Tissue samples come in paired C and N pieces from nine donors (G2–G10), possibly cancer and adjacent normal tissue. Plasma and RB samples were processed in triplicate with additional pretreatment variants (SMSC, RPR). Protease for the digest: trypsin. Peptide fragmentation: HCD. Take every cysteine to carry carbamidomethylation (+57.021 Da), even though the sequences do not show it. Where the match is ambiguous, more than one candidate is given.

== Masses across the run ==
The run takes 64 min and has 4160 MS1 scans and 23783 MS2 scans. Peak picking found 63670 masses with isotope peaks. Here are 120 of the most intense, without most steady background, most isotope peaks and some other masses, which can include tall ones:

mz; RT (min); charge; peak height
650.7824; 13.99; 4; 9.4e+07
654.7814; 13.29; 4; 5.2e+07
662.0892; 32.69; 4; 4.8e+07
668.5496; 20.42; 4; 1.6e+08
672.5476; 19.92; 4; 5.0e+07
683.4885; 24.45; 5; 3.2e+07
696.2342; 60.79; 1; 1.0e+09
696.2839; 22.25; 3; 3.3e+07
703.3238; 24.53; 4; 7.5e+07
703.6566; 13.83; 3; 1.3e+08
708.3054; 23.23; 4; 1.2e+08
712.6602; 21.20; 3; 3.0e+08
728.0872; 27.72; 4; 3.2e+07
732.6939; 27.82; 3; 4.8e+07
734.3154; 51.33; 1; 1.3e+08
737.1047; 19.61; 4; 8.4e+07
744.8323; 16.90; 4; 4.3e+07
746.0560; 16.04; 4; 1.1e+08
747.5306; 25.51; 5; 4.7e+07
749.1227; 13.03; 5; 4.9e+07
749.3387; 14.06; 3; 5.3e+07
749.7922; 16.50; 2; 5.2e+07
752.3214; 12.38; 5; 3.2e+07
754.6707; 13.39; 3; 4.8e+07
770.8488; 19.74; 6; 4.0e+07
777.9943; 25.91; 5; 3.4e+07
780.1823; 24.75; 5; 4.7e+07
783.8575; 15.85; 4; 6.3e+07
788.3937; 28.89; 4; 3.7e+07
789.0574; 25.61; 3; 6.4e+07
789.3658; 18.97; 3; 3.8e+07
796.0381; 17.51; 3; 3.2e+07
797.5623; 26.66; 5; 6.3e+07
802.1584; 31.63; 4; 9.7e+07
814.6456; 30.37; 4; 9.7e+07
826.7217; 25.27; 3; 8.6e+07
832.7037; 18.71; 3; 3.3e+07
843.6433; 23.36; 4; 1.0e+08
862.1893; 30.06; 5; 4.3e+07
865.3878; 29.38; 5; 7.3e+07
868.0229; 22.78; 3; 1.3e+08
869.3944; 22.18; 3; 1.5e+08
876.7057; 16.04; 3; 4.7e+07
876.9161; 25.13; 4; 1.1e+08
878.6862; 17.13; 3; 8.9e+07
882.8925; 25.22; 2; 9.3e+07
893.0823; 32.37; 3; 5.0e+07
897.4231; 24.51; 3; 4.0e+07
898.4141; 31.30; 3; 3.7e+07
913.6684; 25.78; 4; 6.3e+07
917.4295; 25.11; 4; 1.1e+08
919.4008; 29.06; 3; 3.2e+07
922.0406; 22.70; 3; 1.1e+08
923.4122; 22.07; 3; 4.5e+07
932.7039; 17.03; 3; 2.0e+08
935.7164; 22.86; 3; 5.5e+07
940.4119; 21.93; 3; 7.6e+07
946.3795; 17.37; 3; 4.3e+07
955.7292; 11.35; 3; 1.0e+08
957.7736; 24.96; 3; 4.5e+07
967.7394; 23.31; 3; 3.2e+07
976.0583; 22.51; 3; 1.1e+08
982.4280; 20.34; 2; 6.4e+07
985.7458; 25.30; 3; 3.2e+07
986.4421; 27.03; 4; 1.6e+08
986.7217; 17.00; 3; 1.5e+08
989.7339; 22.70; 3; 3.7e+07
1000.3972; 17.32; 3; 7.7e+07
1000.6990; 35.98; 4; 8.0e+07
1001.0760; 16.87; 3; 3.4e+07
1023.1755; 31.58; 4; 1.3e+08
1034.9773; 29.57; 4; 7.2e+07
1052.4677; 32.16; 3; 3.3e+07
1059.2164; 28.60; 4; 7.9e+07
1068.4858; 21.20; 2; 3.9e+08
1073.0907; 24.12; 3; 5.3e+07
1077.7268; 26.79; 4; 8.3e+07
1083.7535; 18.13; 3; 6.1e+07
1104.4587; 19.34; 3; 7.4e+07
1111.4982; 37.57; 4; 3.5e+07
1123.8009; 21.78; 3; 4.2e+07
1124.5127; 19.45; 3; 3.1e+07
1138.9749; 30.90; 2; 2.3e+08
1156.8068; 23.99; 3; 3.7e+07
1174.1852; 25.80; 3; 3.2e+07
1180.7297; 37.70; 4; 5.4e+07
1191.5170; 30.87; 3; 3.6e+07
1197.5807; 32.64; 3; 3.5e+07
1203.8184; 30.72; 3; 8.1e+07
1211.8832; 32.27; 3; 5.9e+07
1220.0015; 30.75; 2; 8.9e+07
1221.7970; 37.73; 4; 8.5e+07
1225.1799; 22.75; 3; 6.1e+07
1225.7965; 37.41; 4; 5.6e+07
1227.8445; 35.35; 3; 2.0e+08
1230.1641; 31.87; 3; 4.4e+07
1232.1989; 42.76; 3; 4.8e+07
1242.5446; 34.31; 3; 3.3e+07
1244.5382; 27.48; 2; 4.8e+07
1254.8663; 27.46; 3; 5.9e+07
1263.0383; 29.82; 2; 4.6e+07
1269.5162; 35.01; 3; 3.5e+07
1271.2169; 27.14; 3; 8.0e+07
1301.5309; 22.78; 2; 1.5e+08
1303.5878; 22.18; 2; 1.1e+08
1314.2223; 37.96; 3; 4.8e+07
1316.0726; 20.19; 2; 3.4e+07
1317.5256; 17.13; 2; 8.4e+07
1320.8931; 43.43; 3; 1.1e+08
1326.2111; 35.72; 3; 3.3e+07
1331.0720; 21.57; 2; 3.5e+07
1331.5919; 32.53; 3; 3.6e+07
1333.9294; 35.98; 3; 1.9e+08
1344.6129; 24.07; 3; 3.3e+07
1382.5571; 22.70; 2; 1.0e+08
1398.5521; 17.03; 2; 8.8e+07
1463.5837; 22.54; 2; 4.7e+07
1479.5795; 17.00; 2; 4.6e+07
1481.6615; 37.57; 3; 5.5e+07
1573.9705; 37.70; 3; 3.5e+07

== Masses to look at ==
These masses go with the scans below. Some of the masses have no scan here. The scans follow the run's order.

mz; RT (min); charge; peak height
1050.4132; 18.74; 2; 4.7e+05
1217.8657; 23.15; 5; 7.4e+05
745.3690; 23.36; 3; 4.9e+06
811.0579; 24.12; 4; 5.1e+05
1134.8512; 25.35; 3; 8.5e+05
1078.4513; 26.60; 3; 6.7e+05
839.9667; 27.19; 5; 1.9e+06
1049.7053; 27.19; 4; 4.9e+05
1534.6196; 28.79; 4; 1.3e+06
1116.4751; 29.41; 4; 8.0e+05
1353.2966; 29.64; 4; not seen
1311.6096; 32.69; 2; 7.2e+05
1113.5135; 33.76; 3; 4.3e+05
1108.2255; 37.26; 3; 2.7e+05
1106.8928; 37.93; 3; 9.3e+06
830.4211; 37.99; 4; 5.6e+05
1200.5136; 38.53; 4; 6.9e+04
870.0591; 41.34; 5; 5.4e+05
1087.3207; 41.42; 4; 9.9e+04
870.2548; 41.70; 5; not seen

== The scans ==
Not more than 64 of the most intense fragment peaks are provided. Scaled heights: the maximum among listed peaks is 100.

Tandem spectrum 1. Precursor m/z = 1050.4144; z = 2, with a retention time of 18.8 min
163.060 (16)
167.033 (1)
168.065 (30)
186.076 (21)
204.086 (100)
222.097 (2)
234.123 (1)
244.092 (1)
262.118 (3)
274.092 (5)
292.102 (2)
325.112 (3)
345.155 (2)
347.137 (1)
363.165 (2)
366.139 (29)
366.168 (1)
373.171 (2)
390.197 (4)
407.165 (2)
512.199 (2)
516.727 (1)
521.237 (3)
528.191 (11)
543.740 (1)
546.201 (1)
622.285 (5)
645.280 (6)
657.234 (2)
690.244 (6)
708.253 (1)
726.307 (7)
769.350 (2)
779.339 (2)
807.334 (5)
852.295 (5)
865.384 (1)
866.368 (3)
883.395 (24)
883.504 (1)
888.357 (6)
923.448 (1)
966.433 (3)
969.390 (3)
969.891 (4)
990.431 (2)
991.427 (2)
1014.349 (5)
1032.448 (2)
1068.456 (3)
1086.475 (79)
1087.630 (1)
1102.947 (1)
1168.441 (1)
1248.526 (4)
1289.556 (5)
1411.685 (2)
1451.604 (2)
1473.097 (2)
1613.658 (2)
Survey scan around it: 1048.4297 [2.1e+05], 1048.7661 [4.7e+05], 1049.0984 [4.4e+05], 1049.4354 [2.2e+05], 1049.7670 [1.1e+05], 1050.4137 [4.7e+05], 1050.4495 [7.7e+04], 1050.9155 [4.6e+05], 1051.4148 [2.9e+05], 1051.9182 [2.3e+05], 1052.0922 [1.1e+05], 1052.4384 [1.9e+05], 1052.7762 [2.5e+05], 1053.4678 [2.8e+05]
Best candidate: NFTMNEK, glycosylated (about 1216 Da of glycan, composition uncertain) (90%)
Explained peaks: ox HexNAc-2H2O (168.065) | ox HexNAc-H2O (186.076) | ox HexNAc (204.086) | a2 (234.123) | internal NE (244.092) | b2 (262.118) | b3-H2O (345.155) | internal TMN (347.137) | b3 (363.165) | ox HexHexNAc (366.139) | y3-NH3 (373.171) | y3 (390.197) | y4 (521.237) | ox Hex2HexNAc (528.191) | Y1++ (543.740) | y5 (622.285) | Y2++ (645.280) | Y3++ (726.307) | y6 (769.350) | Y4++ (807.334) | Y0 (883.395) | Y5++ (888.357) | Y1 (1086.475) | Y2 (1289.556) | Y3 (1451.604) | Y4 (1613.658)

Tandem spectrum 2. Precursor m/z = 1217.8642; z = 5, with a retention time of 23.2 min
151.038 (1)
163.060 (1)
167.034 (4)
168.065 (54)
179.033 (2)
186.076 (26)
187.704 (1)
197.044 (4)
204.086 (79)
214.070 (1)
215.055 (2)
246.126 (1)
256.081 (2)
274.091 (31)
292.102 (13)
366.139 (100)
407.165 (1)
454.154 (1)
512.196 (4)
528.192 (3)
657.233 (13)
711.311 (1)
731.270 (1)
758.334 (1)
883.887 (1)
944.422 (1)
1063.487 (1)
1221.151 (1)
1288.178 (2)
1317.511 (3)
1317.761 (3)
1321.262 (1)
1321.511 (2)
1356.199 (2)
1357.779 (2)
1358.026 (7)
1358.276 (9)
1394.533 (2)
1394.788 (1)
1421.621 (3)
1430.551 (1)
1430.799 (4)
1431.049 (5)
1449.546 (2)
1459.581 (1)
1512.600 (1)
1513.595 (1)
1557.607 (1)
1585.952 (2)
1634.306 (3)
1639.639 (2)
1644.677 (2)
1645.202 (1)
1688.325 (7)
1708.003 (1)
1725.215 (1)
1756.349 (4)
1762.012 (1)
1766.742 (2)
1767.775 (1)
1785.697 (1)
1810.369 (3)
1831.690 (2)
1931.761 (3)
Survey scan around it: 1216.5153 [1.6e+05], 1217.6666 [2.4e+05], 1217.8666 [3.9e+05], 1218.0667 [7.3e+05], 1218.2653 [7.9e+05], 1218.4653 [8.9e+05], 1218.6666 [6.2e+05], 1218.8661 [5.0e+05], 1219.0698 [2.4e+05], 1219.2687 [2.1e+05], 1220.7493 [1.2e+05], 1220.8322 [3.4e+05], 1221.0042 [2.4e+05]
Best candidate: no confident match

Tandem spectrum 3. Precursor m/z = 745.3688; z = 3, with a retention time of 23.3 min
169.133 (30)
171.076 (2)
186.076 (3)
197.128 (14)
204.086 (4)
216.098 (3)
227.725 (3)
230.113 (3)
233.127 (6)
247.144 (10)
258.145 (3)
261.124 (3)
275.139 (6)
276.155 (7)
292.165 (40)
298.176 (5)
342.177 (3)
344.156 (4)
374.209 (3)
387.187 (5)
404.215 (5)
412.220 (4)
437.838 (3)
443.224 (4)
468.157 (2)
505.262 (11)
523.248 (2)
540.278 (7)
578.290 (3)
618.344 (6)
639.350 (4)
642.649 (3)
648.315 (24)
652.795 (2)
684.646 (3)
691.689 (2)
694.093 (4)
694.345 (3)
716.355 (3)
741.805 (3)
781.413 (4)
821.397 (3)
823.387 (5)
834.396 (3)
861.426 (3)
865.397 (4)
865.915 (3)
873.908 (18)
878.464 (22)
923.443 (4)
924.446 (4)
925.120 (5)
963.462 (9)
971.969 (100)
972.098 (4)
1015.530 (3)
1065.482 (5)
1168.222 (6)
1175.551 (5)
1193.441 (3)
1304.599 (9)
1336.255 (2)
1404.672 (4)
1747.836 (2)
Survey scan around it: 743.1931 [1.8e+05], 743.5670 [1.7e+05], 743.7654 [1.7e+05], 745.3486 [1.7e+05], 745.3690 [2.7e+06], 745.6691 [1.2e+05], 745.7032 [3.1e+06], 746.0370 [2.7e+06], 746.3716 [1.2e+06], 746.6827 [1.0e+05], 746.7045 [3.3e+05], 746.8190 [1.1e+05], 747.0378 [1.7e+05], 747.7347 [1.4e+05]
Best candidate: YKPVTNQVECHPYLTQEK (99%)
Explained peaks: internal PV-CO (169.133) | internal PV (197.128) | internal TN (216.098) | internal TQ (230.113) | internal PY-CO (233.127) | y2-H2O (258.145) | internal PY (261.124) | b2-NH3 (275.139) | y2 (276.155) | b2 (292.165) | internal PVT (298.176) | internal NQV (342.177) | internal TNQ (344.156) | internal PYL (374.209) | y3-NH3 (387.187) | y3 (404.215) | internal PVTN (412.220) | internal VTNQ (443.224) | y4 (505.262) | internal PVTNQ (540.278) | y5 (618.344) | internal PVTNQV (639.350) | y16+++ (648.315) | y10++ (652.795) | y6 (781.413) | y13++ (823.387) | y7-NH3 (861.426) | y14-NH3++ (865.397) | y14++ (873.908) | y7 (878.464) | y15++ (923.443) | y16-NH3++ (963.462) | y16++ (971.969) | y8 (1015.530) | y9 (1175.551) | y10 (1304.599)

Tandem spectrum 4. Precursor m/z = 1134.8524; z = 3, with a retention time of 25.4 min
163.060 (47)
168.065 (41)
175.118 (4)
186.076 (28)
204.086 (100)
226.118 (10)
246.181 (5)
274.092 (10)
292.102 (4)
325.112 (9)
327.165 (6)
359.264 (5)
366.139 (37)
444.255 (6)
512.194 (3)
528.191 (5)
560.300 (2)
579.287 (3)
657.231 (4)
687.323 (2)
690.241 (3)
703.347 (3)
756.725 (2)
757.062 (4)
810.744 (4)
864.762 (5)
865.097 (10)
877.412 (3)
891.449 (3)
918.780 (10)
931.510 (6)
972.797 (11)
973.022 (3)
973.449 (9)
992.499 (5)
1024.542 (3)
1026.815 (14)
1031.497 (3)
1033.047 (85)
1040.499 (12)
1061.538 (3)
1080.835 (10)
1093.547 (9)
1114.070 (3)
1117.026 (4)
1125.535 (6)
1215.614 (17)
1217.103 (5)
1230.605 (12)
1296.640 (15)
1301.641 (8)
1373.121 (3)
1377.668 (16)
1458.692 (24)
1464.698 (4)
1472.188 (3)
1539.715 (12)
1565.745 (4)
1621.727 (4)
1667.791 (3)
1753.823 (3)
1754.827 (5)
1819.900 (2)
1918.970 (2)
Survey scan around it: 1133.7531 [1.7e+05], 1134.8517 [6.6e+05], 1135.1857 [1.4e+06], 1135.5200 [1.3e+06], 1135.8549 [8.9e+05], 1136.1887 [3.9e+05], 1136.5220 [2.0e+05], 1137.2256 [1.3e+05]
Best candidate: YTGTRPSNLANNTILVK plus an N-glycan near 1541 Da; its composition is open (90%)
Explained peaks: ox HexNAc-2H2O (168.065) | ox HexNAc-H2O (186.076) | ox HexNAc (204.086) | y2 (246.181) | y3 (359.264) | ox HexHexNAc (366.139) | ox Hex2HexNAc (528.191) | b5 (579.287) | b13-NH3++ (687.323) | Y2+++ (756.725) | Y2+++ 13C (757.062) | Y3+++ (810.744) | Y4+++ (864.762) | Y4+++ 13C (865.097) | b8 (877.412) | Y5+++ (918.780) | Y0++ (931.510) | Y1++ (1033.047) | b10 (1061.538) | Y3++ (1215.614) | Y4++ (1296.640) | Y5++ (1377.668)

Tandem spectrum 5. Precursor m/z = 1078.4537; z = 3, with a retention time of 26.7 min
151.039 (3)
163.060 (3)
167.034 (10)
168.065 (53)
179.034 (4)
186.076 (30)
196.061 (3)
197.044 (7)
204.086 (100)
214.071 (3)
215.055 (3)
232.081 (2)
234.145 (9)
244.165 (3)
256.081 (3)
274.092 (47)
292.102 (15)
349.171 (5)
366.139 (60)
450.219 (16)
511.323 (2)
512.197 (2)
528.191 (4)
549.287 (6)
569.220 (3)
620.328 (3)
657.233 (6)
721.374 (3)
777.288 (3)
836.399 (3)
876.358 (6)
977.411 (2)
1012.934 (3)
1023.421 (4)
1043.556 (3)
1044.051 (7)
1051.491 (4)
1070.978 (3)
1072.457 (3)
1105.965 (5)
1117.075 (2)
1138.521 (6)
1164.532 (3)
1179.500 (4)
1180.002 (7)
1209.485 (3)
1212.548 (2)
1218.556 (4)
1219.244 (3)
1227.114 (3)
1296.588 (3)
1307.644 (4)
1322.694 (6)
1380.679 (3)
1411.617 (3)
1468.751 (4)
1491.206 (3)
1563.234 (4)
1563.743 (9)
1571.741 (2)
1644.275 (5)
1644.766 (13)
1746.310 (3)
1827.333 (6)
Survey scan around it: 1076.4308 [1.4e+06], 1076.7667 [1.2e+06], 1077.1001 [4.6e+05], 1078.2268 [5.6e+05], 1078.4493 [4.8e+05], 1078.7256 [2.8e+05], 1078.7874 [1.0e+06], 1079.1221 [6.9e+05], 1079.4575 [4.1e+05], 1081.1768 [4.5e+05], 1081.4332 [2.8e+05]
Best candidate: TTSEDNEVFGEADANQNN(deam)GTSSQDTAVTDSK (95%)
Explained peaks: y2 (234.145) | y3 (349.171) | y4 (450.219) | y5 (549.287) | y6 (620.328) | y7 (721.374) | b7 (777.288) | y8 (836.399) | b8 (876.358) | y19++ (977.411) | y20++ (1012.934) | b9 (1023.421) | y10 (1051.491) | prec-H2O+++ (1072.457) | y22++ (1105.965) | y11 (1138.521) | y23++ (1179.500) | y23++ 13C (1180.002) | b11 (1209.485) | y13 (1296.588) | y14 (1411.617)

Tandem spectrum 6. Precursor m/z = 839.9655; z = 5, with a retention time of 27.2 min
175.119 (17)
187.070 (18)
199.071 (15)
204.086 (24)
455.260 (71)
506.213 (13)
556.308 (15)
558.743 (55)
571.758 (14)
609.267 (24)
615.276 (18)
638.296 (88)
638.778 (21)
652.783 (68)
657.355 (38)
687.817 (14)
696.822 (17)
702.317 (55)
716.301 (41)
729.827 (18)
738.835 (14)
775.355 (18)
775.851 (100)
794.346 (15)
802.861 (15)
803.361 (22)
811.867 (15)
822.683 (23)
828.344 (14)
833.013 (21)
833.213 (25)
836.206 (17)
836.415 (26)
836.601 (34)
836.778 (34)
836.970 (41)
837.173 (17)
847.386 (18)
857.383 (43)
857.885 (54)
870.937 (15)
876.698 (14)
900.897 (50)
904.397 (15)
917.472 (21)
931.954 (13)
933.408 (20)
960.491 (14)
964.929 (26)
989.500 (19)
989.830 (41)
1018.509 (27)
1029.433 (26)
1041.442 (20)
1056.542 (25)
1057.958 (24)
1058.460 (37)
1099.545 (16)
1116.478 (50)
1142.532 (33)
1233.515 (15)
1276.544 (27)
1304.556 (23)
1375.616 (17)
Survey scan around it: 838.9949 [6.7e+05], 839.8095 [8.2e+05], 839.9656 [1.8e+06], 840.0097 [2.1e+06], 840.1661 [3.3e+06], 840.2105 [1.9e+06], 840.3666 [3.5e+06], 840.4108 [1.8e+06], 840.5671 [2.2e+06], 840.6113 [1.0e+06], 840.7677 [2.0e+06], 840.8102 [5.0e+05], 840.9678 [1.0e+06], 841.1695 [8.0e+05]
Best candidate: QPQENTTHVEEVTEAGDSEGEQSYFVSTPDEHPGGHDR (90%)
Explained peaks: y1 (175.119) | internal EG (187.070) | y10++ (558.743) | y11++ (609.267) | y6 (638.296) | b11-NH3++ (638.778) | y12++ (652.783) | b12-H2O++ (687.817) | b12++ (696.822) | y13++ (702.317) | b13-NH3++ (738.835) | y7 (775.355) | y14++ (775.851) | b14-H2O++ (802.861) | b14-H2O++ 13C (803.361) | b14++ (811.867) | b15++ (847.386) | y15++ (857.383) | y15++ 13C (857.885) | y16++ (900.897) | y8 (904.397) | b17++ (933.408) | y17++ (964.929) | b19++ (1041.442) | y19++ (1057.958) | y19++ 13C (1058.460) | y10 (1116.478) | b23-NH3++ (1233.515) | b11-NH3 (1276.544) | y12 (1304.556) | b12-NH3 (1375.616)

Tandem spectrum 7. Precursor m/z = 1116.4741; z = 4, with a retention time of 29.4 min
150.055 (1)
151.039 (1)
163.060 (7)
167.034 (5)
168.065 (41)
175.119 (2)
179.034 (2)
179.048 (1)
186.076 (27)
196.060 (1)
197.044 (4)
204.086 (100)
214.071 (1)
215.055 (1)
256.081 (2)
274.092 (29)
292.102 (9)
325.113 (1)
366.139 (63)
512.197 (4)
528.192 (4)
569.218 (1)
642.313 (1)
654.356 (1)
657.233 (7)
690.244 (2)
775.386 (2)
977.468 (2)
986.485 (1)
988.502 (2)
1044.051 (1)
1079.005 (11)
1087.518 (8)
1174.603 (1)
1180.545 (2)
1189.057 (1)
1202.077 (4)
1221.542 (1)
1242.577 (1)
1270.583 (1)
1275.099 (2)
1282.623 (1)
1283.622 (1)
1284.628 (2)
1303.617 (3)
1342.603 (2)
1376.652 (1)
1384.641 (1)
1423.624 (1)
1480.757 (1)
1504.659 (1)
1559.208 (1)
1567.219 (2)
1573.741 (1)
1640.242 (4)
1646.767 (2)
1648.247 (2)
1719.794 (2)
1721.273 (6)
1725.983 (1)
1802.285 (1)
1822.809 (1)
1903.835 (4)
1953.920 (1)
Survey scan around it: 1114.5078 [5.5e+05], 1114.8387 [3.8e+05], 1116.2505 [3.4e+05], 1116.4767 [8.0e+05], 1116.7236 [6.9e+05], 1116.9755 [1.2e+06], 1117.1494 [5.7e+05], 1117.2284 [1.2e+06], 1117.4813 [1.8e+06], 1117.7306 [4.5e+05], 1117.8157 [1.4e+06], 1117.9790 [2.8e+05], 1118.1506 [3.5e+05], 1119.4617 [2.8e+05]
Best candidate: YQTLN(HexNAc7Hex4Fuc1NeuAc1)CSVNVNCVNIR via the M+2 peak (90%)
Explained peaks: ox HexNAc-2H2O (168.065) | y1 (175.119) | ox HexNAc-H2O (186.076) | ox HexNAc (204.086) | ox NeuAc-H2O (274.092) | ox NeuAc (292.102) | ox HexHexNAc (366.139) | ox HexHexNAcFuc (512.197) | ox Hex2HexNAc (528.192) | ox HexHexNAcNeuAc (657.233) | y6 (775.386) | Y0++ (977.468) | y8 (988.502) | Y1++ (1079.005) | y10 (1174.603) | Y2++ (1180.545) | Y4++ (1342.603) | Y5++ (1423.624) | Y0 (1953.920)

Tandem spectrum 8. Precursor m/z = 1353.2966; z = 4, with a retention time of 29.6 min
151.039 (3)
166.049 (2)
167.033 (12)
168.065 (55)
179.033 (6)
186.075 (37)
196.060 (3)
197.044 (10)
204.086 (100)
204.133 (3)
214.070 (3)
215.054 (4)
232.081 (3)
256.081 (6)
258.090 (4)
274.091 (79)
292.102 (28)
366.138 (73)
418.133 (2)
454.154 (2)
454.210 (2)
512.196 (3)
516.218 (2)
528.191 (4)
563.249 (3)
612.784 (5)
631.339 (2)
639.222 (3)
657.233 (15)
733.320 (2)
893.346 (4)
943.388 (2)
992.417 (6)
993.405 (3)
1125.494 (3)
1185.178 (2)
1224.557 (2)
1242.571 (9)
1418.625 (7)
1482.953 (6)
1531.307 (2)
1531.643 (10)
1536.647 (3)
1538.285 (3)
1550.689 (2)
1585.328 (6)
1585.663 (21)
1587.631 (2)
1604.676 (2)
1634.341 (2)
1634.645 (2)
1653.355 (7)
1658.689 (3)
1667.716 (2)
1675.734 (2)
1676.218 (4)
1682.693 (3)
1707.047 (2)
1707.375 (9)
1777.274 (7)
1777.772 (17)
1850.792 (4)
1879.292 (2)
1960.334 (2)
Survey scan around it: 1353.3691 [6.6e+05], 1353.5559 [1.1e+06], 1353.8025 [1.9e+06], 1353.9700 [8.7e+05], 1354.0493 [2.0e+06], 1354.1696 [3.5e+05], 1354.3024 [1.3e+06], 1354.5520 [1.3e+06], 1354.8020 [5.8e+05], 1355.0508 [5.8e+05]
Best candidate: LGCQHHCVPTLDGPTCYCN(HexNAc4Hex5Fuc1NeuAc1)SSFQLQADGK (90%)
Explained peaks: ox HexNAc-2H2O (168.065) | ox HexNAc-H2O (186.075) | ox HexNAc (204.086) | y2 (204.133) | ox NeuAc-H2O (274.091) | ox NeuAc (292.102) | ox HexHexNAc (366.138) | ox HexHexNAcFuc (512.196) | ox Hex2HexNAc (528.191) | y6 (631.339) | ox HexHexNAcNeuAc (657.233) | b6 (733.320) | b7 (893.346) | b8 (992.417) | Y1+++ (1185.178) | b12 (1418.625) | Y0++ (1675.734) | Y1++ (1777.274) | Y1++ 13C (1777.772)

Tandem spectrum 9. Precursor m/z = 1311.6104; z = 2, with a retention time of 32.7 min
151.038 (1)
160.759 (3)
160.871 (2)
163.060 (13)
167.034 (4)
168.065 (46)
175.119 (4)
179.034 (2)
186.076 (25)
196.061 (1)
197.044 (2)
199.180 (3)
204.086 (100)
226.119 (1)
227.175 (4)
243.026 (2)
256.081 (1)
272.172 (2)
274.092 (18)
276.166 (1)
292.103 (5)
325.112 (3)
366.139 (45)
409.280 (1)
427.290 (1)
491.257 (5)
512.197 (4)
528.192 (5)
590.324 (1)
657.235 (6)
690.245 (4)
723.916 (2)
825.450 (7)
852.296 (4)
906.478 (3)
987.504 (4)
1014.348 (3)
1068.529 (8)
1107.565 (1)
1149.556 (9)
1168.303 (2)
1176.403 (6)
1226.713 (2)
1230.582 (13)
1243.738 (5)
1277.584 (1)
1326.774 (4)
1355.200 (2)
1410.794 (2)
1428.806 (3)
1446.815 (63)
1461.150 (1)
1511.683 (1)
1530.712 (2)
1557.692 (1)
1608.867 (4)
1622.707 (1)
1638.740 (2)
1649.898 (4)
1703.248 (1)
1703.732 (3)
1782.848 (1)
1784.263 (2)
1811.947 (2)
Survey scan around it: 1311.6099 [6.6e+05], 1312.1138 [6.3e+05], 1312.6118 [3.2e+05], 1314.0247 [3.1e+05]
Best candidate: LLLSINVTNTR carrying about 1378 Da of N-glycan of unsettled composition (90%)
Explained peaks: ox HexNAc-2H2O (168.065) | y1 (175.119) | ox HexNAc-H2O (186.076) | a2 (199.180) | ox HexNAc (204.086) | b2 (227.175) | y2 (276.166) | ox HexHexNAc (366.139) | b4-H2O (409.280) | b4 (427.290) | y4 (491.257) | ox Hex2HexNAc (528.192) | y5 (590.324) | Y1++ (723.916) | Y2++ (825.450) | Y3++ (906.478) | Y4++ (987.504) | Y5++ (1068.529) | Y0 (1243.738) | Y1 (1446.815) | Y2 (1649.898) | Y3 (1811.947)

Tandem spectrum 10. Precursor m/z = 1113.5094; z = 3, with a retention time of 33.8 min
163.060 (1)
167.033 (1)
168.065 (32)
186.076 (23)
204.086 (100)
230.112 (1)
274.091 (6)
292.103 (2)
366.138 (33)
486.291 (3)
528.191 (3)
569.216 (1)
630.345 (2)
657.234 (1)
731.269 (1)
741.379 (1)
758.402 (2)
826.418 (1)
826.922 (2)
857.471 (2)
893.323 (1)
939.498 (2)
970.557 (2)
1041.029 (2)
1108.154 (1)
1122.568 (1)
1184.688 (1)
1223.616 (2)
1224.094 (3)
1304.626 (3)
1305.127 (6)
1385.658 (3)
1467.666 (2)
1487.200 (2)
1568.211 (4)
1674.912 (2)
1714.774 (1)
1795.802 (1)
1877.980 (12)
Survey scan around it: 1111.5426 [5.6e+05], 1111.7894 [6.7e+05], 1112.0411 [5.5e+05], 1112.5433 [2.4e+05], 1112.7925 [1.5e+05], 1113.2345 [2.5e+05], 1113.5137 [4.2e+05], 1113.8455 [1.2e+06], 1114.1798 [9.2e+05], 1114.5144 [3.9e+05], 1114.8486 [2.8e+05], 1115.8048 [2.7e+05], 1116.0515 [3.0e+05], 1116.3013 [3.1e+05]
Best candidate: TQNFTLLVQGSPELK carrying about 1664 Da of N-glycan of unsettled composition (90%)
Explained peaks: ox HexNAc-2H2O (168.065) | ox HexNAc-H2O (186.076) | ox HexNAc (204.086) | b2 (230.112) | ox HexHexNAc (366.138) | y4 (486.291) | ox Hex2HexNAc (528.191) | y6 (630.345) | y7-NH3 (741.379) | y7 (758.402) | y8 (857.471) | Y1++ (939.498) | y9 (970.557) | Y2++ (1041.029) | y11 (1184.688) | Y0 (1674.912) | Y1 (1877.980)

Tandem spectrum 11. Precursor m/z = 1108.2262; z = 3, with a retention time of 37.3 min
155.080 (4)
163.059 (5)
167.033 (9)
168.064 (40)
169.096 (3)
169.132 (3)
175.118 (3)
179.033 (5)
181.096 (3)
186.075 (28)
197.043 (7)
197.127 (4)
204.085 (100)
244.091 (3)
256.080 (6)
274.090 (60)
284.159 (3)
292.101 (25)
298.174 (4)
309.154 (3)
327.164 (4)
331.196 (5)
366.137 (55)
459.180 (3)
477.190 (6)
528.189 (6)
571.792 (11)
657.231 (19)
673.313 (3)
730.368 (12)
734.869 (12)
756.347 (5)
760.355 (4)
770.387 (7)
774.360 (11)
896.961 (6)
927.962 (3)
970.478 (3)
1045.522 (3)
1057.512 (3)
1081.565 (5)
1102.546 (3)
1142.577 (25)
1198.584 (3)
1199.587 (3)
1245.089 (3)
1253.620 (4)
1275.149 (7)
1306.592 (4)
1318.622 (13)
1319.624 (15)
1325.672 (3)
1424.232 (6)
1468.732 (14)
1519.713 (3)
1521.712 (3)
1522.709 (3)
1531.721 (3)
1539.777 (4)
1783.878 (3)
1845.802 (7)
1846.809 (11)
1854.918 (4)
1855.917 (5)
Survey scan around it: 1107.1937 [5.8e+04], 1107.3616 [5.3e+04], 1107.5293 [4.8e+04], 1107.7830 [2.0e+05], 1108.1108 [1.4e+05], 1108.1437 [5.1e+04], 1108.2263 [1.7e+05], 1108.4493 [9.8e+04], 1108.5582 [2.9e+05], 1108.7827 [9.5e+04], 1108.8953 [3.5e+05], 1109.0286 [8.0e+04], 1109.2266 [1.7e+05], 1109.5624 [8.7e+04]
Best candidate: SSSSQPVTPVSPVW(kyn)SPGVAPTQPPAFPTSNPSK (40%)
Explained peaks: b3-H2O (244.091) | internal PVS (284.159) | internal PVT (298.174) | internal PTQ-H2O (309.154) | internal PTQ (327.164) | y3 (331.196) | b5-H2O (459.180) | b5 (477.190) | y11++ (571.792) | b7 (673.313) | y7 (730.368) | y14++ (734.869) | b8-H2O (756.347) | y15++ (770.387) | b8 (774.360) | y18++ (896.961) | b10 (970.478) | y10 (1045.522) | b11 (1057.512) | prec-NH3+++ (1102.546) | y11 (1142.577) | b13 (1253.620) | y25++ (1275.149) | y26++ (1325.672) | y14 (1468.732) | y15 (1539.777) | b18 (1783.878) | b19 (1854.918) | b19 13C (1855.917)

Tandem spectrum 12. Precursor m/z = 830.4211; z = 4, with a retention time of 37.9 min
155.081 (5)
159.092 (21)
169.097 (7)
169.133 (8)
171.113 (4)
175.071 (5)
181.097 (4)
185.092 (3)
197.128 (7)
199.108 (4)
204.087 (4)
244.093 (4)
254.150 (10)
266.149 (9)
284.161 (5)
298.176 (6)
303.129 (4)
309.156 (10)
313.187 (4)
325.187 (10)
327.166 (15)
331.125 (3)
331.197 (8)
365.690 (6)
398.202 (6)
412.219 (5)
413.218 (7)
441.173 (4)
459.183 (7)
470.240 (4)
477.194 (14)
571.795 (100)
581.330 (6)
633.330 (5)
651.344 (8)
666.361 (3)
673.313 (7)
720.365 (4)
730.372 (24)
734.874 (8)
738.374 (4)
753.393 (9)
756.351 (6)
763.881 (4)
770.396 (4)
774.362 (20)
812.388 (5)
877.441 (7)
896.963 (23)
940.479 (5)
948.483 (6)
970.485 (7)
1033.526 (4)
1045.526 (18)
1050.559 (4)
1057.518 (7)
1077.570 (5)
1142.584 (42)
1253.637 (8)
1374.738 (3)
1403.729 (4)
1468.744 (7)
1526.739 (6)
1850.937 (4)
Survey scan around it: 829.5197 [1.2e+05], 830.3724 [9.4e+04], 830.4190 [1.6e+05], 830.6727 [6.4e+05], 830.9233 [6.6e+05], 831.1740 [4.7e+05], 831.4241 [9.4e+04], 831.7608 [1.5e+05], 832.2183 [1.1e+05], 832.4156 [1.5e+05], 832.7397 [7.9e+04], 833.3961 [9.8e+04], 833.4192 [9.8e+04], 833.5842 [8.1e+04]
Best candidate: SSSSQPVTPVSPVWSPGVAPTQPPAFPTSNPSK (99%)
Explained peaks: internal PG (155.081) | immonium W (159.092) | internal AP (169.097) | internal PV-CO (169.133) | internal VA (171.113) | b2 (175.071) | internal TP-H2O (181.097) | internal SP (185.092) | internal PV (197.128) | internal TP (199.108) | b3-H2O (244.093) | internal PGV (254.150) | internal PPA (266.149) | internal PVS (284.161) | internal PVT (298.176) | internal SSQ (303.129) | internal PTQ-H2O (309.156) | y3-H2O (313.187) | internal QPV (325.187) | internal PTQ (327.166) | b4-H2O (331.125) | y3 (331.197) | y7++ (365.690) | internal APTQ (398.202) | internal SQPV (412.219) | internal PPAF (413.218) | b5-H2O (459.183) | internal SPVW (470.240) | b5 (477.194) | y11++ (571.795) | internal PVTPVS (581.330) | internal PVSPVW (666.361) | b7 (673.313) | y7 (730.372) | y14++ (734.874) | b8-H2O (756.351) | y15++ (770.396) | b8 (774.362) | y8 (877.441) | y18++ (896.963) | y19++ (940.479) | y9 (948.483) | b10 (970.485) | y20++ (1033.526) | y10 (1045.526) | b11 (1057.518) | y11 (1142.584) | b13 (1253.637) | y14 (1468.744) | b15 (1526.739) | b19 (1850.937)

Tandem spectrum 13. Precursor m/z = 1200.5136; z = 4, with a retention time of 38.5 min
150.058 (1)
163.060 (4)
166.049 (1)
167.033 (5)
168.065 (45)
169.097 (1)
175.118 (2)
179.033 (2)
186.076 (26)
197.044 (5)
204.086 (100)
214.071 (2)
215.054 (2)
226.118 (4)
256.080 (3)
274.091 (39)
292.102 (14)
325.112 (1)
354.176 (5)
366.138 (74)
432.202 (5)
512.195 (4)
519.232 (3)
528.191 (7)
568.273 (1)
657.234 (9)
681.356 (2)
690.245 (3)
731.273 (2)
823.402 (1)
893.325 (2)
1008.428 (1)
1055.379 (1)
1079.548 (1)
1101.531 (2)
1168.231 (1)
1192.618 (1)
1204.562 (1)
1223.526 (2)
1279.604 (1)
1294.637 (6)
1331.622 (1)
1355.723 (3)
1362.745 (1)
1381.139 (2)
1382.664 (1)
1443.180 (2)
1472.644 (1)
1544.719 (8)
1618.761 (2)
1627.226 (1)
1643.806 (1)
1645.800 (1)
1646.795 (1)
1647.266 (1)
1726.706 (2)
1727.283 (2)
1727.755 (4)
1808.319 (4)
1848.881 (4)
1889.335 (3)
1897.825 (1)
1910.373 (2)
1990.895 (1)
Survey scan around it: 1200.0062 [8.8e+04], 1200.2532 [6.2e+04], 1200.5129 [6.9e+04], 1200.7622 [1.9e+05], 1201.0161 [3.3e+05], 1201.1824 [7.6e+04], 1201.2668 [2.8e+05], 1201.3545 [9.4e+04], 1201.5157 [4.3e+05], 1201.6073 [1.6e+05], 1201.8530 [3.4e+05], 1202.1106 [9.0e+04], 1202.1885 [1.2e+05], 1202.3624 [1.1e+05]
Best candidate: VDIPQQPMGIIAVANDTNSCELSPCR with an N-glycan of about 1914 Da, composition not settled (90%)
Explained peaks: ox HexNAc-2H2O (168.065) | y1 (175.118) | ox HexNAc-H2O (186.076) | ox HexNAc (204.086) | internal PQ (226.118) | ox NeuAc-H2O (274.091) | ox NeuAc (292.102) | internal PQQ (354.176) | ox HexHexNAc (366.138) | y3 (432.202) | y4 (519.232) | ox Hex2HexNAc (528.191) | ox HexHexNAcNeuAc (657.234) | b6 (681.356) | y8 (1008.428) | b10 (1079.548) | b11 (1192.618) | y10 (1223.526) | y23++ (1279.604) | b13 (1362.745) | Y0++ (1443.180) | Y1++ (1544.719) | b16-NH3 (1645.800) | b16-NH3 13C (1646.795) | Y3++ (1727.283) | Y4++ (1808.319) | Y5++ (1889.335)

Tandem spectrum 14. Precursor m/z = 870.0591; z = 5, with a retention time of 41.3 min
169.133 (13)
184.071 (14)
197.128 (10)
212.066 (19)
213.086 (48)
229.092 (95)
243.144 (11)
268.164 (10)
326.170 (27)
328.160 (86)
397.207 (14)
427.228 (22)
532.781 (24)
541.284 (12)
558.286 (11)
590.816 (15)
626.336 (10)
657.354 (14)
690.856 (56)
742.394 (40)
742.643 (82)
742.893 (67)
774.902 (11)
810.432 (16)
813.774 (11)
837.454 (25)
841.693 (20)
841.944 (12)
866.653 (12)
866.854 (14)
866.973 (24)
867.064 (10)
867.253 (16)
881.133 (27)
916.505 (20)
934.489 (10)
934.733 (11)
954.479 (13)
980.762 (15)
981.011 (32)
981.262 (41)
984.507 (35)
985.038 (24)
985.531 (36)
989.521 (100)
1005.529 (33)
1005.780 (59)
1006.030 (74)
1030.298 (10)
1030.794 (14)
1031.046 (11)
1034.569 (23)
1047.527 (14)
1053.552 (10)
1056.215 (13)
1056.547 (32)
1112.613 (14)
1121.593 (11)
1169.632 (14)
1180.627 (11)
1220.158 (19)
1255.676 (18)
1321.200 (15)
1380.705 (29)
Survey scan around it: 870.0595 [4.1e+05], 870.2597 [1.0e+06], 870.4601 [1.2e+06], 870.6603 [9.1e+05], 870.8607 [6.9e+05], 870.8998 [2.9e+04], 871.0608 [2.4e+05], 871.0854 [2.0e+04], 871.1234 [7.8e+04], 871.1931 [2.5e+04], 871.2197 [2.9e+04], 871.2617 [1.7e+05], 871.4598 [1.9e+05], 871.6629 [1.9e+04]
Best candidate: NNVVSVNKEPVAEPDIMATNGVVHVITNVLQPPANRPQER (90%)
Explained peaks: internal PV-CO (169.133) | internal PV (197.128) | b2-NH3 (212.066) | internal PD (213.086) | b2 (229.092) | internal NK (243.144) | internal PVA (268.164) | internal EPV (326.170) | b3 (328.160) | internal EPVA (397.207) | b4 (427.228) | y9++ (532.781) | b10++ (541.284) | b11++ (590.816) | b12++ (626.336) | b13++ (690.856) | y14++ (810.432) | y22+++ (813.774) | y23+++ (837.454) | prec-NH3^5 (866.653) | prec-NH3^5 13C (866.854) | y15++ (866.973) | y24+++ (881.133) | y16++ (916.505) | b18++ (954.479) | b9 (984.507) | y17++ (985.038) | y17++ 13C (985.531) | y27+++ (989.521) | y18++ (1034.569) | y9-NH3 (1047.527) | y29+++ (1056.215) | y29+++ 13C (1056.547) | y20++ (1112.613) | y31+++ (1121.593) | y21++ (1169.632) | b11 (1180.627) | y22++ (1220.158) | y23++ (1255.676) | y24++ (1321.200) | b13 (1380.705)

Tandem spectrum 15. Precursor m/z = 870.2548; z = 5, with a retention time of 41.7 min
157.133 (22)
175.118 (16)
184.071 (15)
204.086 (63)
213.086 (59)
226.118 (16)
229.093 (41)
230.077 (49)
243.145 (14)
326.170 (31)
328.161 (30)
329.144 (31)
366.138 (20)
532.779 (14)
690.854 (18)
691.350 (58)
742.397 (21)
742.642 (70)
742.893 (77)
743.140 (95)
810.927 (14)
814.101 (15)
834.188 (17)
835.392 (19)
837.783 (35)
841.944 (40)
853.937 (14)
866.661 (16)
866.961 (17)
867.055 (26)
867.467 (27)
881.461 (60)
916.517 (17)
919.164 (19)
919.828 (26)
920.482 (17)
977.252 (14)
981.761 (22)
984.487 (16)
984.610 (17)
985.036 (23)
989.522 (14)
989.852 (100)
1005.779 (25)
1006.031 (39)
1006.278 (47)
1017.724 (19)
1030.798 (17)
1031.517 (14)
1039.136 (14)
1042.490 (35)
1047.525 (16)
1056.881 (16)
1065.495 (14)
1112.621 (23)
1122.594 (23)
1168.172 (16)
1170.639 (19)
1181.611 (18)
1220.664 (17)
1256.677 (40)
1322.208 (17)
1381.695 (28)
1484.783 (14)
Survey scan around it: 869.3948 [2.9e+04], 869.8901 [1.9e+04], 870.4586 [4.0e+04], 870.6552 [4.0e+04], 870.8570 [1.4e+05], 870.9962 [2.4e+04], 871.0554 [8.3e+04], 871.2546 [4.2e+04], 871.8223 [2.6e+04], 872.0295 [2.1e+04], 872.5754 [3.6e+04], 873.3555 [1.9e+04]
Best candidate: NN(deam)VVSVNKEPVAEPDIMATNGVVHVITNVLQPPANRPQER (40%) / NNVVSVN(deam)KEPVAEPDIMATNGVVHVITNVLQPPANRPQER (20%) / N(deam)NVVSVNKEPVAEPDIMATNGVVHVITNVLQPPANRPQER (20%)
Too few site-determining ions to place the modification firmly.
Explained peaks, taking the likeliest candidate: y1 (175.118) | b2 (230.077) | b3 (329.144) | y9++ (532.779) | b13++ (691.350) | b16++ (853.937) | prec-H2O^5 (866.661) | y16++ (916.517) | y17++ (985.036) | y27+++ (989.522) | y9-NH3 (1047.525) | y20++ (1112.621) | b11 (1181.611) | b13 (1381.695)

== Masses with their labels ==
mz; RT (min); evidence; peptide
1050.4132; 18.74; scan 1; NFTMNEK, glycosylated (about 1216 Da of glycan, composition uncertain)
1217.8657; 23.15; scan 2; no label
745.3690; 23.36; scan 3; YKPVTNQVECHPYLTQEK
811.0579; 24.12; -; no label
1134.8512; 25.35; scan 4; YTGTRPSNLANNTILVK with an N-glycan of about 1541 Da, composition not settled
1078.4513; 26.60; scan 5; TTSEDNEVFGEADANQNN(deam)GTSSQDTAVTDSK
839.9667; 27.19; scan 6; QPQENTTHVEEVTEAGDSEGEQSYFVSTPDEHPGGHDR
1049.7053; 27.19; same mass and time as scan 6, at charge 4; QPQENTTHVEEVTEAGDSEGEQSYFVSTPDEHPGGHDR
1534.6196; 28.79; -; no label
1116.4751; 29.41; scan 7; YQTLN(HexNAc7Hex4Fuc1NeuAc1)CSVNVNCVNIR via the M+2 peak
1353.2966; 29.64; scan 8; LGCQHHCVPTLDGPTCYCN(HexNAc4Hex5Fuc1NeuAc1)SSFQLQADGK
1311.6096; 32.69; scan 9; LLLSINVTNTR, glycosylated (about 1378 Da of glycan, composition uncertain)
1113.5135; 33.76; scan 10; TQNFTLLVQGSPELK, glycosylated (about 1664 Da of glycan, composition uncertain)
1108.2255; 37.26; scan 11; SSSSQPVTPVSPVW(kyn)SPGVAPTQPPAFPTSNPSK (only a guess)
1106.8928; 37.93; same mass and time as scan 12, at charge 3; SSSSQPVTPVSPVWSPGVAPTQPPAFPTSNPSK
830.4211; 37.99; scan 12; SSSSQPVTPVSPVWSPGVAPTQPPAFPTSNPSK
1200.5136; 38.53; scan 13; VDIPQQPMGIIAVANDTNSCELSPCR with an N-glycan of about 1914 Da, composition not settled
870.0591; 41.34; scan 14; NNVVSVNKEPVAEPDIMATNGVVHVITNVLQPPANRPQER
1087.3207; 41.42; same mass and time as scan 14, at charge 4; NNVVSVNKEPVAEPDIMATNGVVHVITNVLQPPANRPQER
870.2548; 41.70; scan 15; NN(deam)VVSVNKEPVAEPDIMATNGVVHVITNVLQPPANRPQER (site uncertain)